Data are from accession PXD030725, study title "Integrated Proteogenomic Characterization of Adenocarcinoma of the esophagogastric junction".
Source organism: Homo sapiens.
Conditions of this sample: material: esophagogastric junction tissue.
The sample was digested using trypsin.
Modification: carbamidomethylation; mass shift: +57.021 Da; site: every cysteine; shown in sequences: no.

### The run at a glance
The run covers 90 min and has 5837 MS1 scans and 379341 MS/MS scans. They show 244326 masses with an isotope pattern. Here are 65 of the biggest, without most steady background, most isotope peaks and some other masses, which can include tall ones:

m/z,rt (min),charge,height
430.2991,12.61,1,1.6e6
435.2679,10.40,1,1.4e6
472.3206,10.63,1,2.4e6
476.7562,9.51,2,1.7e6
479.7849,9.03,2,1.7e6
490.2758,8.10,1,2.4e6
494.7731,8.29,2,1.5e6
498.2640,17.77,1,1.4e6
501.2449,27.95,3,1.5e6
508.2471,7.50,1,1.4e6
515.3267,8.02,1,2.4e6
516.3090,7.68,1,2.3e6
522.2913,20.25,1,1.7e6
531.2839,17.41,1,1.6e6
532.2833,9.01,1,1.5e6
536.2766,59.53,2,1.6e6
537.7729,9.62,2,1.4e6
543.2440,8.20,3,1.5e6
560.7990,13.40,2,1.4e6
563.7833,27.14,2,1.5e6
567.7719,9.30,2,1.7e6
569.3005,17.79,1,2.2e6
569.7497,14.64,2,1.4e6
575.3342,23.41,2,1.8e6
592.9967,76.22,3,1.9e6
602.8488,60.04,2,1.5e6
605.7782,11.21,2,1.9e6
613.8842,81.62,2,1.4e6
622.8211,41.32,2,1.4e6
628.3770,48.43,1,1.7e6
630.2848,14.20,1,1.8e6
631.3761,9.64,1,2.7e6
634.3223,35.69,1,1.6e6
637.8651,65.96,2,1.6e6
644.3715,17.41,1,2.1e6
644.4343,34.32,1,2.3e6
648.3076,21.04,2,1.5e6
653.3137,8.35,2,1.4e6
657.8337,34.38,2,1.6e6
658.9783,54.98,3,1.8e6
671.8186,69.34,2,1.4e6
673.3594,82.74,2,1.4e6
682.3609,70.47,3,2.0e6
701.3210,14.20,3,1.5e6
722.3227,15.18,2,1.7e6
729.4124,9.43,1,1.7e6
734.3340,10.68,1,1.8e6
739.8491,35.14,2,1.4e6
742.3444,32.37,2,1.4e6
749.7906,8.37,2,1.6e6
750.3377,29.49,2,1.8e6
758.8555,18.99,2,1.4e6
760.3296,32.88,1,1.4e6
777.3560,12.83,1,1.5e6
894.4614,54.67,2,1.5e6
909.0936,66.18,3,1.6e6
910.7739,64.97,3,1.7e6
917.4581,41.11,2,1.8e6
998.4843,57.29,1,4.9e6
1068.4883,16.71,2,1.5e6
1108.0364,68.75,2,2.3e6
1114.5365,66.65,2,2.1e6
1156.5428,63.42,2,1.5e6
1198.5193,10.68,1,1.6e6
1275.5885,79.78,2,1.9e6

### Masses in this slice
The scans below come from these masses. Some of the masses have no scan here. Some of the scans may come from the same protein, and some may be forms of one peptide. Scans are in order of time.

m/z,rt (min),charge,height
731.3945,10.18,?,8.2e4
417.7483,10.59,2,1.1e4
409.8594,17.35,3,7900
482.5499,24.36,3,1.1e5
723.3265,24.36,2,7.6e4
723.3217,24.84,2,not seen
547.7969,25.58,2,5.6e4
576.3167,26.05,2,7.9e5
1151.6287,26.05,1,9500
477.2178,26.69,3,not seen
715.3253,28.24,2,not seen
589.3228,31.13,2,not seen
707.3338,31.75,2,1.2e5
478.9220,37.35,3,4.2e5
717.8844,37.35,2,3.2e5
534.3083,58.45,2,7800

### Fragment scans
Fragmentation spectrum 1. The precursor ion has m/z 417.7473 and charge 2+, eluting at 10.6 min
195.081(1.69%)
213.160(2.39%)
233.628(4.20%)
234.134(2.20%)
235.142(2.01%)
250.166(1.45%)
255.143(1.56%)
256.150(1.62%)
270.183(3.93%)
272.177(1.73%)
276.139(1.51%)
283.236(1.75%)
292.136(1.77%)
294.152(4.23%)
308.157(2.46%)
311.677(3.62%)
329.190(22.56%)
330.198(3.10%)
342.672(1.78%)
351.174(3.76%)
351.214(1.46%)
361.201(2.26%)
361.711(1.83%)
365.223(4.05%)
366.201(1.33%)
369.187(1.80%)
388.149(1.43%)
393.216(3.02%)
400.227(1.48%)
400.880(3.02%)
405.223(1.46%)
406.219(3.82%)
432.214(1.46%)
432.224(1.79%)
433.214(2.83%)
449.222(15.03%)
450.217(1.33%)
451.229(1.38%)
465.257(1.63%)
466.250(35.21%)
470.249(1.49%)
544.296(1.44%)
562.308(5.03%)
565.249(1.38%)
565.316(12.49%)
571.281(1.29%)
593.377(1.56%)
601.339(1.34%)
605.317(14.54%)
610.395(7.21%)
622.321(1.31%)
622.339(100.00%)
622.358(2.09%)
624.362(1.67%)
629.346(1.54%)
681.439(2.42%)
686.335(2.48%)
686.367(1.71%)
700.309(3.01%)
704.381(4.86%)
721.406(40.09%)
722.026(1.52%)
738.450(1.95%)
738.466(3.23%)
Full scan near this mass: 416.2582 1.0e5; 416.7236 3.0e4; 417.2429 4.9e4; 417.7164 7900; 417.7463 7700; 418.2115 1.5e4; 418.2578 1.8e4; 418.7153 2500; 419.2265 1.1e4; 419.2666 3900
Explained peaks: 272.177 -> y2, 329.190 -> y3, 466.250 -> y4, 233.628 -> y4++, 565.316 -> y5, 622.339 -> y6, 311.677 -> y6++, 721.406 -> y7, 213.160 -> b2, 270.183 -> b3, 255.143 -> y2-NH3, 449.222 -> y4-NH3, 605.317 -> y6-NH3, 704.381 -> y7-NH3, 351.174 -> internal GVHG
Best candidate: LVGVHGPR
Match confidence: 99%
Other contenders: none
From: Filamin-A (FLNA, P21333)

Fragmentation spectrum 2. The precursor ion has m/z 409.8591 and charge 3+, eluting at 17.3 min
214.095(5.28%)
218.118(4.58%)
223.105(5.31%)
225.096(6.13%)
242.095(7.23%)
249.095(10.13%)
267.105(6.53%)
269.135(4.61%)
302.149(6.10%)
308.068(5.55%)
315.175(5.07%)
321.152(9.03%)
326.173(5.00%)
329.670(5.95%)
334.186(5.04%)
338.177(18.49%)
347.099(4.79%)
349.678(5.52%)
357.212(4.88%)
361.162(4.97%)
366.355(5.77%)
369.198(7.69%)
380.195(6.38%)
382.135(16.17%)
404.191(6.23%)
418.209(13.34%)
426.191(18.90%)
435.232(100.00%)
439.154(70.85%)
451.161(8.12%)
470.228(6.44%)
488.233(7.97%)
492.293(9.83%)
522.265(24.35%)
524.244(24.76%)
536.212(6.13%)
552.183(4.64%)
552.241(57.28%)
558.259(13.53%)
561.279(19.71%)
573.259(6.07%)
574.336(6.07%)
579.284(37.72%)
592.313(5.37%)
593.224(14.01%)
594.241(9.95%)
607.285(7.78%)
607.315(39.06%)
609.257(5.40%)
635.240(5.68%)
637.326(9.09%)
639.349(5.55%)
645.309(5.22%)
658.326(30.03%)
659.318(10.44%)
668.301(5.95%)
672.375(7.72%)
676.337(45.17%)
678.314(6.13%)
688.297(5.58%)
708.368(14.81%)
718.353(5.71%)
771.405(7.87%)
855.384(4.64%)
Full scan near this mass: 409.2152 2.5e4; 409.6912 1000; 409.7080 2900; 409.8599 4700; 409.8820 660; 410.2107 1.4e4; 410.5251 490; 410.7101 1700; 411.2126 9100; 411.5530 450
Explained peaks: 338.177 -> y2, 435.232 -> y3, 218.118 -> y3++, 522.265 -> y4, 579.284 -> y5, 676.337 -> y6, 439.154 -> b4, 552.241 -> b5, 321.152 -> y2-NH3, 418.209 -> y3-NH3, 561.279 -> y5-H2O, 658.326 -> y6-H2O, 659.318 -> y6-NH3, 329.670 -> y6-H2O++, 771.405 -> y7-H2O, 688.297 -> b7-H2O, 524.244 -> a5, 404.191 -> precursor-NH3+++, 249.095 -> internal EH-H2O, 267.105 -> internal EH, 382.135 -> internal DEH
Best candidate: GDEHIPGSPYR
Match confidence: 99%
Other contenders: none
From: Filamin-A (FLNA, P21333)

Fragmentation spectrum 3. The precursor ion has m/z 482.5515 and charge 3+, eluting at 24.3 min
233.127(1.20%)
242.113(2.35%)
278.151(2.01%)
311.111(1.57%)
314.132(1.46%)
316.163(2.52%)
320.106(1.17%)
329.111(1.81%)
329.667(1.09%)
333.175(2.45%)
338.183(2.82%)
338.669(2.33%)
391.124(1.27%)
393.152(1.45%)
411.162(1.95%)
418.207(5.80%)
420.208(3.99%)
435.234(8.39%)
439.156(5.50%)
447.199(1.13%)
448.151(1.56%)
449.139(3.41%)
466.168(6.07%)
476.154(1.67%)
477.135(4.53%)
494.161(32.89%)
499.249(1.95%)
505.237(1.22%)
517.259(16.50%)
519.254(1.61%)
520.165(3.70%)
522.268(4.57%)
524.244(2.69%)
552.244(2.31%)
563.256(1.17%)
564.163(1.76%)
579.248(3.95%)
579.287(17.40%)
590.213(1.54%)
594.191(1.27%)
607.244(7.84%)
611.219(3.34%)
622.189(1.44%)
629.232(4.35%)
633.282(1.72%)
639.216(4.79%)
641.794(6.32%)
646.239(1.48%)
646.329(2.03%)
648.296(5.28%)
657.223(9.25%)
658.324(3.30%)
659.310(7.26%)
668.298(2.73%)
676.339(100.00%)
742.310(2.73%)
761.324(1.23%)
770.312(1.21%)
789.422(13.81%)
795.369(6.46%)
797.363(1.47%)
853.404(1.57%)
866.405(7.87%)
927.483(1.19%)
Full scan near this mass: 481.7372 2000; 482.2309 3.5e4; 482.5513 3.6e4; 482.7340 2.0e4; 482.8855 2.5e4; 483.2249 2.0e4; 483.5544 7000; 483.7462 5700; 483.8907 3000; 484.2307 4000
Compared with scan 2, the neutral mass is about 218.08 Da heavier. Recurring here: scan 2's y2, y3, y4, y5 and y6. Moved by the same mass: that scan's b4 to 657.223 (b5 here), b5 to 770.312 (b6 here).
Explained peaks: 338.183 -> y2, 435.234 -> y3, 522.268 -> y4, 579.287 -> y5, 676.339 -> y6, 338.669 -> y6++, 789.422 -> y7, 391.124 -> b3, 520.165 -> b4, 657.223 -> b5, 329.111 -> b5++, 770.312 -> b6, 418.207 -> y3-NH3, 505.237 -> y4-NH3, 658.324 -> y6-H2O, 659.310 -> y6-NH3, 329.667 -> y6-H2O++, 519.254 -> y9-H2O++, 639.216 -> b5-H2O, 320.106 -> b5-H2O++, 629.232 -> a5, 742.310 -> a6, 242.113 -> internal PGS, 439.156 -> internal GDEH
Best candidate: W[+31.9898]GDEHIPGSPYR
Match confidence: 85%
Other contenders: other, probability 15%
From: Filamin-A (FLNA, P21333)

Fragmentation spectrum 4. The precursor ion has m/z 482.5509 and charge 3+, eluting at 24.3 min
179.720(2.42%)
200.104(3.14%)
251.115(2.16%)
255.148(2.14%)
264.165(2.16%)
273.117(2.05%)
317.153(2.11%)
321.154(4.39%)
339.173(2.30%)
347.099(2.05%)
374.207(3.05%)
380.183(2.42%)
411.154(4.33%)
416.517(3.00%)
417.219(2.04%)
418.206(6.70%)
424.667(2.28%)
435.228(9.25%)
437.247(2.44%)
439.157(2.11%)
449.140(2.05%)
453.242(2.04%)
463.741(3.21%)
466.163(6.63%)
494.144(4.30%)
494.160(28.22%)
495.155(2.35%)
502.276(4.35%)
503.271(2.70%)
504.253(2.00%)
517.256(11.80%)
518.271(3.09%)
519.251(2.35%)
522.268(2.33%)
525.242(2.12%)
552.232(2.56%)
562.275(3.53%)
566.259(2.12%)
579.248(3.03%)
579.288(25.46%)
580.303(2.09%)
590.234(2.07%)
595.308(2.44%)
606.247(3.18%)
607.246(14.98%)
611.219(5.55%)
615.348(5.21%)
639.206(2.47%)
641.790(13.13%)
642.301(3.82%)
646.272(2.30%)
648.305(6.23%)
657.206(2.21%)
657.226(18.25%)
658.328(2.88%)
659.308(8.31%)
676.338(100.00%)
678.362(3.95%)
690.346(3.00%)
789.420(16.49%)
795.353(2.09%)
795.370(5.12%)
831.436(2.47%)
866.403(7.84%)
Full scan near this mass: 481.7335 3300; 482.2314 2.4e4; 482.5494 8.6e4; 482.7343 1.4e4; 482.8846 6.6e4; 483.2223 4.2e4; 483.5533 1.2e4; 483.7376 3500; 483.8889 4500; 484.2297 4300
The same precursor as scan 3 and at about the same time. Recurring here: that scan's b5, y3, y4, y5, y6 and y7.
Explained peaks: 435.228 -> y3, 522.268 -> y4, 579.288 -> y5, 676.338 -> y6, 789.420 -> y7, 463.741 -> y8++, 657.226 -> b5, 321.154 -> y2-NH3, 417.219 -> y3-H2O, 418.206 -> y3-NH3, 504.253 -> y4-H2O, 658.328 -> y6-H2O, 659.308 -> y6-NH3, 639.206 -> b5-H2O, 439.157 -> internal GDEH
Best candidate: W[+31.9898]GDEHIPGSPYR
Match confidence: 85%
Other contenders: other, probability 15%
From: Filamin-A (FLNA, P21333)

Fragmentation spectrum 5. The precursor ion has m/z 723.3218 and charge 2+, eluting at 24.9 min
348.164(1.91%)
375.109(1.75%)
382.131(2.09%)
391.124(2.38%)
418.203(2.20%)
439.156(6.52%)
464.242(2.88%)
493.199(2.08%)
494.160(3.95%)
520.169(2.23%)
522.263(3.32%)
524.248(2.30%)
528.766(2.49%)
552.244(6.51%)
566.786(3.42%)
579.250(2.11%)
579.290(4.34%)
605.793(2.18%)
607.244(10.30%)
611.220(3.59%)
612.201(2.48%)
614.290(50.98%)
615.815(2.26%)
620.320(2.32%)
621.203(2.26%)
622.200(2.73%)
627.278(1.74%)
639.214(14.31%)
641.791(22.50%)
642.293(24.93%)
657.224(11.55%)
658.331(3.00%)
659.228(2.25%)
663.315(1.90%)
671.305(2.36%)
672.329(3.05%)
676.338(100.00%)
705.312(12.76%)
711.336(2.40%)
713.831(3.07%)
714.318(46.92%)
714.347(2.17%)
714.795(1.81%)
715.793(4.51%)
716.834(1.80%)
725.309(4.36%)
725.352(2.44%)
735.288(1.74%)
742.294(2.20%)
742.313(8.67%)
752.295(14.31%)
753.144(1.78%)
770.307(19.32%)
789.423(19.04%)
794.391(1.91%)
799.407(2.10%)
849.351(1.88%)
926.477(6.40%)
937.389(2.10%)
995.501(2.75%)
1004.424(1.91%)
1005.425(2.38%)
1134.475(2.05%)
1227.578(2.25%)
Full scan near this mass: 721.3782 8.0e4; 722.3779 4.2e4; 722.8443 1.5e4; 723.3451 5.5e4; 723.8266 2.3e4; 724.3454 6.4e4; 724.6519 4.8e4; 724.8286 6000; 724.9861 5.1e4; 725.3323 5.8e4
The same neutral mass as scan 4, in a different charge state. The peaks in common include scan 4's b5, y4, y5, y6 and y7.
Explained peaks: 522.263 -> y4, 579.290 -> y5, 676.338 -> y6, 789.423 -> y7, 926.477 -> y8, 1227.578 -> y11, 614.290 -> y11++, 391.124 -> b3, 520.169 -> b4, 657.224 -> b5, 770.307 -> b6, 418.203 -> y3-NH3, 658.331 -> y6-H2O, 639.214 -> b5-H2O, 752.295 -> b6-H2O, 849.351 -> b7-H2O, 742.313 -> a6, 714.318 -> precursor-H2O++, 439.156 -> internal GDEH
Best candidate: W[+31.9898]GDEHIPGSPYR
Match confidence: 90%
Other contenders: none
From: Filamin-A (FLNA, P21333)

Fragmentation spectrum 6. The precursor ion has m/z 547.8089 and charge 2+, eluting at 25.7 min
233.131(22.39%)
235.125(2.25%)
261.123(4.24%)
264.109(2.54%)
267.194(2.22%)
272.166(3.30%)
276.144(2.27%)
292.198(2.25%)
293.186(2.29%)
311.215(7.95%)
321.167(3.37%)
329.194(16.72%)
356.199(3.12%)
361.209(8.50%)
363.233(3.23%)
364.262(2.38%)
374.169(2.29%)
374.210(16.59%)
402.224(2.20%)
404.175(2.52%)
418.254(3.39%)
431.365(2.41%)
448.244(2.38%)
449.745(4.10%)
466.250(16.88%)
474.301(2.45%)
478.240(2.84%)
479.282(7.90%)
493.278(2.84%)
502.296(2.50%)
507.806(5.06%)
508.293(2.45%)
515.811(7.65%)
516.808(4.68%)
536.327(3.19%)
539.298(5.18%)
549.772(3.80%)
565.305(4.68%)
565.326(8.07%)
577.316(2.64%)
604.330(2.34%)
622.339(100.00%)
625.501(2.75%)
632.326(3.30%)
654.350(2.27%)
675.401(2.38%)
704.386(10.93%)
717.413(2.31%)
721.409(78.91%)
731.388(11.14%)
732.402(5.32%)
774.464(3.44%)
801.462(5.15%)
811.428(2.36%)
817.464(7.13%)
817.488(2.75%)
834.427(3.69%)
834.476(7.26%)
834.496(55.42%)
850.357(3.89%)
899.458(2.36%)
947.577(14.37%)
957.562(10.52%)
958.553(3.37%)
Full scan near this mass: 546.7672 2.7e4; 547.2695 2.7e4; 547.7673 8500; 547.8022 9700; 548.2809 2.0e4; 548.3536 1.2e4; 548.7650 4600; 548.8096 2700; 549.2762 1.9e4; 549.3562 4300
Against scan 1, this peptide measures about 260.12 Da heavier. Recurring here: scan 1's y3, y4, y5, y6 and y7.
Explained peaks: 329.194 -> y3, 466.250 -> y4, 565.326 -> y5, 622.339 -> y6, 721.409 -> y7, 361.209 -> y7++, 834.496 -> y8, 947.577 -> y9, 474.301 -> y9++, 261.123 -> b2, 374.210 -> b3, 448.244 -> y4-H2O, 704.386 -> y7-NH3, 817.464 -> y8-NH3, 356.199 -> b3-H2O, 233.131 -> a2, 515.811 -> precursor-CH4SO++, 539.298 -> precursor-NH3++
Best candidate: M[+15.9949]LLVGVHGPR
Match confidence: 99%
Other contenders: none
From: Filamin-A (FLNA, P21333)

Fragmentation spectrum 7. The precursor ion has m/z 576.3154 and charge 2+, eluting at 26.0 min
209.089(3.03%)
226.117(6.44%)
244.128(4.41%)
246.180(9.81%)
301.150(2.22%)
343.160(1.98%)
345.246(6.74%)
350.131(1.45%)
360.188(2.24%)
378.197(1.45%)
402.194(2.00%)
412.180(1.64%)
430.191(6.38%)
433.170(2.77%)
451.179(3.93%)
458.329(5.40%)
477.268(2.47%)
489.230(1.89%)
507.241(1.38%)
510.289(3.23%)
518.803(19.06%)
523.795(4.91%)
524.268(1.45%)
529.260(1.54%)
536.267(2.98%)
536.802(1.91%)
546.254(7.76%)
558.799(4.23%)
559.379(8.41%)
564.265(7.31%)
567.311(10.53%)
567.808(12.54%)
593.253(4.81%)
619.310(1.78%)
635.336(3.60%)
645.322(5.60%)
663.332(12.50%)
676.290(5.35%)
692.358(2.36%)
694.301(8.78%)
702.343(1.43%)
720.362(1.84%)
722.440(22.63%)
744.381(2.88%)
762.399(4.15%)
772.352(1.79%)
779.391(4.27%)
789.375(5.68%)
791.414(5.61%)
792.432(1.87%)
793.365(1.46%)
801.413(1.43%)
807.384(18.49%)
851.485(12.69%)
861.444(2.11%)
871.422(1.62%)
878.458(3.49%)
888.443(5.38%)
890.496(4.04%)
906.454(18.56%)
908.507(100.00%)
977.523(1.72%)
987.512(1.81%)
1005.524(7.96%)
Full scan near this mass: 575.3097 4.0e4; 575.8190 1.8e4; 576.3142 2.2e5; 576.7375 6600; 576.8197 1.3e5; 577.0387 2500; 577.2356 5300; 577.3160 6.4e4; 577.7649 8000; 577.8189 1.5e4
Explained peaks: 246.180 -> y2, 345.246 -> y3, 458.329 -> y4, 559.379 -> y5, 722.440 -> y6, 851.485 -> y7, 908.507 -> y8, 518.803 -> y9++, 244.128 -> b2, 301.150 -> b3, 430.191 -> b4, 593.253 -> b5, 694.301 -> b6, 807.384 -> b7, 906.454 -> b8, 1005.524 -> b9, 890.496 -> y8-H2O, 510.289 -> y9-NH3++, 226.117 -> b2-H2O, 412.180 -> b4-H2O, 676.290 -> b6-H2O, 789.375 -> b7-H2O, 888.443 -> b8-H2O, 987.512 -> b9-H2O, 402.194 -> a4, 779.391 -> a7, 878.458 -> a8, 977.523 -> a9, 567.311 -> precursor-H2O++, 567.808 -> precursor-NH3++, 350.131 -> internal GEY, 451.179 -> internal GEYT, 477.268 -> internal YTLV, 507.241 -> internal EYTL
Best candidate: DKGEYTLVVK
Match confidence: 99%
Other contenders: none
From: Filamin-A (FLNA, P21333)

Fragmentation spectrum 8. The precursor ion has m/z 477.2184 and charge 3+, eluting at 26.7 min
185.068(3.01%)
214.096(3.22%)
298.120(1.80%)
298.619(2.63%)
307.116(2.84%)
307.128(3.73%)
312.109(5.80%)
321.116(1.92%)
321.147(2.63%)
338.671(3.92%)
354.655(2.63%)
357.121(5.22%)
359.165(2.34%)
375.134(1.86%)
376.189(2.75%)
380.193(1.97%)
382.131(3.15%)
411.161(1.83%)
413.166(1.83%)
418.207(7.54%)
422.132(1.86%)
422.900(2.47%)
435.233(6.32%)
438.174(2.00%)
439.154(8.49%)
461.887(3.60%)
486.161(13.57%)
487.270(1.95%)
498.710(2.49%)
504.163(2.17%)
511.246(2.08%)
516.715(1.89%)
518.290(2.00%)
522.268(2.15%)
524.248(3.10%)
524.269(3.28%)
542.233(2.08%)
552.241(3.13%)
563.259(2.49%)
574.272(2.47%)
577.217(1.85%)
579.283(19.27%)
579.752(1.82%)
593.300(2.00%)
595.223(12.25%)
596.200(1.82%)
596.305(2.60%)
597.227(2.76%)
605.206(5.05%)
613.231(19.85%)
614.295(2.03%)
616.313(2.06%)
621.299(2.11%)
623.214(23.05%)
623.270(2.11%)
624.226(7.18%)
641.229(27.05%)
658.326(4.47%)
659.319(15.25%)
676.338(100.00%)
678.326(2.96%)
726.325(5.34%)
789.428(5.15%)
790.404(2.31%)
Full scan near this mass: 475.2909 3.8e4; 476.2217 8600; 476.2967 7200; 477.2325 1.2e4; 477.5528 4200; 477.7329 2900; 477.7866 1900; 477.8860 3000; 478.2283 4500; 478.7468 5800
Against scan 5, this peptide measures about 16.00 Da lighter. Recurring here: scan 5's y4, y5, y6, y7 and y11++. Shifted by that mass: scan 5's b3 to 375.134, b4 to 504.163, b5 to 641.229.
Explained peaks: 435.233 -> y3, 522.268 -> y4, 579.283 -> y5, 676.338 -> y6, 338.671 -> y6++, 789.428 -> y7, 614.295 -> y11++, 375.134 -> b3, 504.163 -> b4, 641.229 -> b5, 321.116 -> b5++, 418.207 -> y3-NH3, 658.326 -> y6-H2O, 659.319 -> y6-NH3, 357.121 -> b3-H2O, 486.161 -> b4-H2O, 623.214 -> b5-H2O, 312.109 -> b5-H2O++, 613.231 -> a5, 380.193 -> internal EHI, 382.131 -> internal DEH, 439.154 -> internal GDEH
Best candidate: W[+15.9949]GDEHIPGSPYR
Match confidence: 90%
Other contenders: none
From: Filamin-A (FLNA, P21333)

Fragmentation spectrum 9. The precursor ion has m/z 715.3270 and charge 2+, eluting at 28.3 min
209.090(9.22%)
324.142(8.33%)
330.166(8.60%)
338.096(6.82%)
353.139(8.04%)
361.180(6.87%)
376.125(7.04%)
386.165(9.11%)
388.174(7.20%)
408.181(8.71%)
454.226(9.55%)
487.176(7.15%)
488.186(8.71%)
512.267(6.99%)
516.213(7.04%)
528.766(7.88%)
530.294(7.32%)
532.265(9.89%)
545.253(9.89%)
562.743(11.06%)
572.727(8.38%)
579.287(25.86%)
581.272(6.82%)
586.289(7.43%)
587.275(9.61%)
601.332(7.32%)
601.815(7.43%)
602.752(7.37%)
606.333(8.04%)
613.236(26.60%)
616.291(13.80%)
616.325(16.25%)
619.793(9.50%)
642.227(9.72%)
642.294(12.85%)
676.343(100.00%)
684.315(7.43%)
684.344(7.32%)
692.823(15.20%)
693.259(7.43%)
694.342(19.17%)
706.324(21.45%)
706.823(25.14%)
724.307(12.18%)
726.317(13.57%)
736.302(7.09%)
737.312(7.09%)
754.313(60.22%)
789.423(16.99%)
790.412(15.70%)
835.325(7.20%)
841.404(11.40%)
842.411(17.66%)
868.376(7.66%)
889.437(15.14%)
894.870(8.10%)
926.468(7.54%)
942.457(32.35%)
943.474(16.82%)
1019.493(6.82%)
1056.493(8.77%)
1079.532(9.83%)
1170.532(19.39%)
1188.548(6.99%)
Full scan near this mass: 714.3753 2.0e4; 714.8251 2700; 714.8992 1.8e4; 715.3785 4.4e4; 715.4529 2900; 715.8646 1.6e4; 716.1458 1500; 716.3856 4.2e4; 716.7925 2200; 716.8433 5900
Explained peaks: 579.287 -> y5, 676.343 -> y6, 789.423 -> y7, 926.468 -> y8, 1170.532 -> y10, 754.313 -> b6, 330.166 -> y6-NH3++, 736.302 -> b6-H2O, 726.317 -> a6, 706.324 -> precursor-H2O++, 706.823 -> precursor-NH3++
Best candidate: W[+15.9949]GDEHIPGSPYR
Match confidence: 40%
Other contenders: other, probability 60%
From: Filamin-A (FLNA, P21333), if the peptide is right

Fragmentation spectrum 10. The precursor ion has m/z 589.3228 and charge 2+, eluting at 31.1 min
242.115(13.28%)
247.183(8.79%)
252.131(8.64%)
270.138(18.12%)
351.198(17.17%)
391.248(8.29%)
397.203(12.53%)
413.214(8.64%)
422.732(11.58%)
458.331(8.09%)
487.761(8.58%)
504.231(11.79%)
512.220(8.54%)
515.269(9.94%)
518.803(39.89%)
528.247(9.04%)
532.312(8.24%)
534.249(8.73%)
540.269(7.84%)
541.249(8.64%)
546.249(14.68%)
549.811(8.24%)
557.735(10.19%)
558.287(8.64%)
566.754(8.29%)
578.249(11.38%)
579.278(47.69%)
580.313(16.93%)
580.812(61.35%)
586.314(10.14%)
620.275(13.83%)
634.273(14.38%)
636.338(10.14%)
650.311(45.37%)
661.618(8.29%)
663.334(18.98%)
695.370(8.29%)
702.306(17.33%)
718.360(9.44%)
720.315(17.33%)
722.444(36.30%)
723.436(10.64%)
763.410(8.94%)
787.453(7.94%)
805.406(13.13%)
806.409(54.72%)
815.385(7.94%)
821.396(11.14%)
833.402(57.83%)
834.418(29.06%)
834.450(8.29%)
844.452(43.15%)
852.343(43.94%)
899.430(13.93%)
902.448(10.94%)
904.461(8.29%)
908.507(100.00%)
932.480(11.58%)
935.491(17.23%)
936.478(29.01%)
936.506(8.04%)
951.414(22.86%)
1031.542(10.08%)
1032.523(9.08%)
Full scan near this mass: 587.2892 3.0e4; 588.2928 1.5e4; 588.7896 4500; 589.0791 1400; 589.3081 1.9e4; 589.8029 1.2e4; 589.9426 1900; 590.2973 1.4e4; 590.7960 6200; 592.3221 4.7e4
Against scan 7, the neutral mass is about 26.01 Da heavier. Recurring here: scan 7's y4, y6, y8 and y9++. Moved by the same mass: scan 7's b6 to 720.315, b7 to 833.402, b8 to 932.480, b9 to 1031.542.
Explained peaks: 458.331 -> y4, 722.444 -> y6, 908.507 -> y8, 518.803 -> y9++, 720.315 -> b6, 833.402 -> b7, 932.480 -> b8, 1031.542 -> b9, 834.450 -> y7-NH3, 252.131 -> b2-H2O, 702.306 -> b6-H2O, 815.385 -> b7-H2O, 805.406 -> a7, 580.313 -> precursor-H2O++, 580.812 -> precursor-NH3++
Best candidate: [+26.0157]-DKGEYTLVVK
Match confidence: 65%
Other contenders: other, probability 35%
From: Filamin-A (FLNA, P21333), if the peptide is right

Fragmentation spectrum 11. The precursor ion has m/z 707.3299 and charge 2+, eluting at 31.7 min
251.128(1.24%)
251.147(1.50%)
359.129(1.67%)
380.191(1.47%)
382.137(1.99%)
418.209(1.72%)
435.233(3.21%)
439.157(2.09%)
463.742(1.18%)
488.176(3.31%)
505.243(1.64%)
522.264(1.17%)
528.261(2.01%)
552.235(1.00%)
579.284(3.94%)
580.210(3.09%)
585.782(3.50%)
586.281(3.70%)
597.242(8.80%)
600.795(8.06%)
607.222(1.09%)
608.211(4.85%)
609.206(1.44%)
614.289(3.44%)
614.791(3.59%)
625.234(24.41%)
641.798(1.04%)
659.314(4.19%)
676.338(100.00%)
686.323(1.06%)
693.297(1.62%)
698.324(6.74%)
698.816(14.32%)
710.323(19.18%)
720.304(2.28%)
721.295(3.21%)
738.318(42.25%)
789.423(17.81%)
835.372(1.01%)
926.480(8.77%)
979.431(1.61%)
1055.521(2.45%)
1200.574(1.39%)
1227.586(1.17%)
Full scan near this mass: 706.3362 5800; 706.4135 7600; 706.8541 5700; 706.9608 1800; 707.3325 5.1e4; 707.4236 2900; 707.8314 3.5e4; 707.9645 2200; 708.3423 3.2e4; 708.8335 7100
Against scan 8, this peptide measures about 15.99 Da lighter. The peaks in common include that scan's y3, y4, y5, y6, y7 and y11++. Shifted by that mass: scan 8's b4 to 488.176, b5 to 625.234.
Explained peaks: 435.233 -> y3, 522.264 -> y4, 579.284 -> y5, 676.338 -> y6, 789.423 -> y7, 926.480 -> y8, 463.742 -> y8++, 1055.521 -> y9, 528.261 -> y9++, 585.782 -> y10++, 614.289 -> y11++, 488.176 -> b4, 625.234 -> b5, 738.318 -> b6, 835.372 -> b7, 979.431 -> b9, 418.209 -> y3-NH3, 505.243 -> y4-NH3, 659.314 -> y6-NH3, 607.222 -> b5-H2O, 720.304 -> b6-H2O, 597.242 -> a5, 710.323 -> a6, 698.324 -> precursor-H2O++, 698.816 -> precursor-NH3++, 251.147 -> internal HI, 380.191 -> internal EHI, 382.137 -> internal DEH, 439.157 -> internal GDEH, 586.281 -> y10++ M+1, 614.791 -> y11++ M+1
Best candidate: WGDEHIPGSPYR
Match confidence: 99%
Other contenders: none
From: Filamin-A (FLNA, P21333)

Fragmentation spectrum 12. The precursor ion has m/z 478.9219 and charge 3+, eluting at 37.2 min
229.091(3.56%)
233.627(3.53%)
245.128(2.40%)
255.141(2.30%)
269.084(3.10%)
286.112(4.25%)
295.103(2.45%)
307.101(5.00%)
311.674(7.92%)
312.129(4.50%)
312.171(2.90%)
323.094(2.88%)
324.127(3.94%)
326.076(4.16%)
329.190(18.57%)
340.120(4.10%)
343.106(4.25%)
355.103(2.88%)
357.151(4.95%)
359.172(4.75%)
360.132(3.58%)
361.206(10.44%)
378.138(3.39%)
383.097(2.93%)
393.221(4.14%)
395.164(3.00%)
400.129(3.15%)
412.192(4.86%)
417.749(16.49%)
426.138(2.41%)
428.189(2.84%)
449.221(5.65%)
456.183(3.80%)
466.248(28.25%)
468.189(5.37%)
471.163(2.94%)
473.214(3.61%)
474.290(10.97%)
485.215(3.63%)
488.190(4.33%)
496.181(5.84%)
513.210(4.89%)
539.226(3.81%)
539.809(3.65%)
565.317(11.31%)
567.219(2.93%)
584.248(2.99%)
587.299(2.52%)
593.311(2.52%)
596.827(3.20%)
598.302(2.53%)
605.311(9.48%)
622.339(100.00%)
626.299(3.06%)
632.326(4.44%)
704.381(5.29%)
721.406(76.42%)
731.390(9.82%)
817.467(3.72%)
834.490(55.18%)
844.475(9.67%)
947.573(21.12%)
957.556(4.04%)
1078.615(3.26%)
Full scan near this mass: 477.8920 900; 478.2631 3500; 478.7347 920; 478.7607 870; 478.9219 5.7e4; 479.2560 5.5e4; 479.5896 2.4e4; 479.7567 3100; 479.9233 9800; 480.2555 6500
Relative to scan 1, this peptide measures about 600.26 Da heavier. Shared peaks include that scan's y3, y4, y4++, y5, y6, y6++ and y7.
Explained peaks: 329.190 -> y3, 466.248 -> y4, 233.627 -> y4++, 565.317 -> y5, 622.339 -> y6, 311.674 -> y6++, 721.406 -> y7, 361.206 -> y7++, 834.490 -> y8, 417.749 -> y8++, 947.573 -> y9, 474.290 -> y9++, 1078.615 -> y10, 539.809 -> y10++, 596.827 -> y11++, 357.151 -> b4, 488.190 -> b5, 255.141 -> y2-NH3, 449.221 -> y4-NH3, 605.311 -> y6-NH3, 704.381 -> y7-NH3, 817.467 -> y8-NH3, 340.120 -> b4-NH3, 471.163 -> b5-NH3, 584.248 -> b6-NH3, 229.091 -> internal NN, 245.128 -> internal ML, 286.112 -> internal GNN, 359.172 -> internal NML, 360.132 -> internal NNM, 393.221 -> internal VGVH, 473.214 -> internal NNML
Best candidate: AGNNMLLVGVHGPR
Match confidence: 99%
Other contenders: none
From: Filamin-A (FLNA, P21333)

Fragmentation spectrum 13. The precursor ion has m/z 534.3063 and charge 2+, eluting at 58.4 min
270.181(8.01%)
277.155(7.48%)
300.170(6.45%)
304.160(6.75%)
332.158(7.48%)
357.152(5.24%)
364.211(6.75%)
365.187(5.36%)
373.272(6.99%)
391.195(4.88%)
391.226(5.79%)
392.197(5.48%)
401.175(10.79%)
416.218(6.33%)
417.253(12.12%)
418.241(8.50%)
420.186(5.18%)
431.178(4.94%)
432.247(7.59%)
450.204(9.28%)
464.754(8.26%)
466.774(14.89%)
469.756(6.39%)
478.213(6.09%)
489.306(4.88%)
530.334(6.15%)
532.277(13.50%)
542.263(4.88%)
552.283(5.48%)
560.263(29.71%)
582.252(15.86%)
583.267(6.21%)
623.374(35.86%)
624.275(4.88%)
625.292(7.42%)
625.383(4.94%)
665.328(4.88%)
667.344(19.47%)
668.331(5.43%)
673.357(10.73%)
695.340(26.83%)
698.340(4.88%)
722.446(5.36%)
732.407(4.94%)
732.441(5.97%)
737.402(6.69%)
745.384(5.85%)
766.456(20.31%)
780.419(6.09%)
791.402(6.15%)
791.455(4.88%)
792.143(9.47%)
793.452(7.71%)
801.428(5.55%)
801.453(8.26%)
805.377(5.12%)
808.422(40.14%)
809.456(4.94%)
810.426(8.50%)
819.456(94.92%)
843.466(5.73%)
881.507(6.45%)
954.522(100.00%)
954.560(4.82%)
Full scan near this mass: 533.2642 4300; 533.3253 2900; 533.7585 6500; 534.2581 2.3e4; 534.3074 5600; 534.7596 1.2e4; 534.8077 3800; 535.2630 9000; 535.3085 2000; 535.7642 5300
Explained peaks: 623.374 -> y5, 722.446 -> y6, 954.522 -> y8, 277.155 -> b2, 532.277 -> b5, 695.340 -> b6, 808.422 -> b7, 667.344 -> a6, 332.158 -> internal YS[-18.0106]V
Best candidate: LYS[-18.0106]VSYLLK
Match confidence: 90%
Other contenders: none
From: Filamin-A (FLNA, P21333)

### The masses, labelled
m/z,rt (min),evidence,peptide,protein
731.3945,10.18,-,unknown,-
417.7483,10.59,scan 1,LVGVHGPR,FLNA
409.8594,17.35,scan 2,GDEHIPGSPYR,FLNA
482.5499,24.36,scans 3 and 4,W[+31.9898]GDEHIPGSPYR,FLNA
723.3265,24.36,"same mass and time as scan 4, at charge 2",W[+31.9898]GDEHIPGSPYR,FLNA
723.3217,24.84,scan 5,W[+31.9898]GDEHIPGSPYR,FLNA
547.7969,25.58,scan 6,M[+15.9949]LLVGVHGPR,FLNA
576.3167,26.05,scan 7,DKGEYTLVVK,FLNA
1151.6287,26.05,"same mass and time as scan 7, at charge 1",DKGEYTLVVK,FLNA
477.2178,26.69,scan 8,W[+15.9949]GDEHIPGSPYR,FLNA
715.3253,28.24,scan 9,W[+15.9949]GDEHIPGSPYR (only a guess),"FLNA, if the peptide is right"
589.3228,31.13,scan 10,[+26.0157]-DKGEYTLVVK (uncertain),"FLNA, if the peptide is right"
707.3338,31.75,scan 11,WGDEHIPGSPYR,FLNA
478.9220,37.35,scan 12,AGNNMLLVGVHGPR,FLNA
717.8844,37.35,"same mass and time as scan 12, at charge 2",AGNNMLLVGVHGPR,FLNA
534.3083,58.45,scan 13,LYS[-18.0106]VSYLLK,FLNA

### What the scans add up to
- Scans 1, 2, 3, 4, 5, 6, 7, 8, 11, 12 and 13: 7 peptides of Filamin-A (FLNA, P21333). These scans cover residues 2585-2598 and 2613-2643 of its 2647 residues. Scans 9 and 10 may belong here too.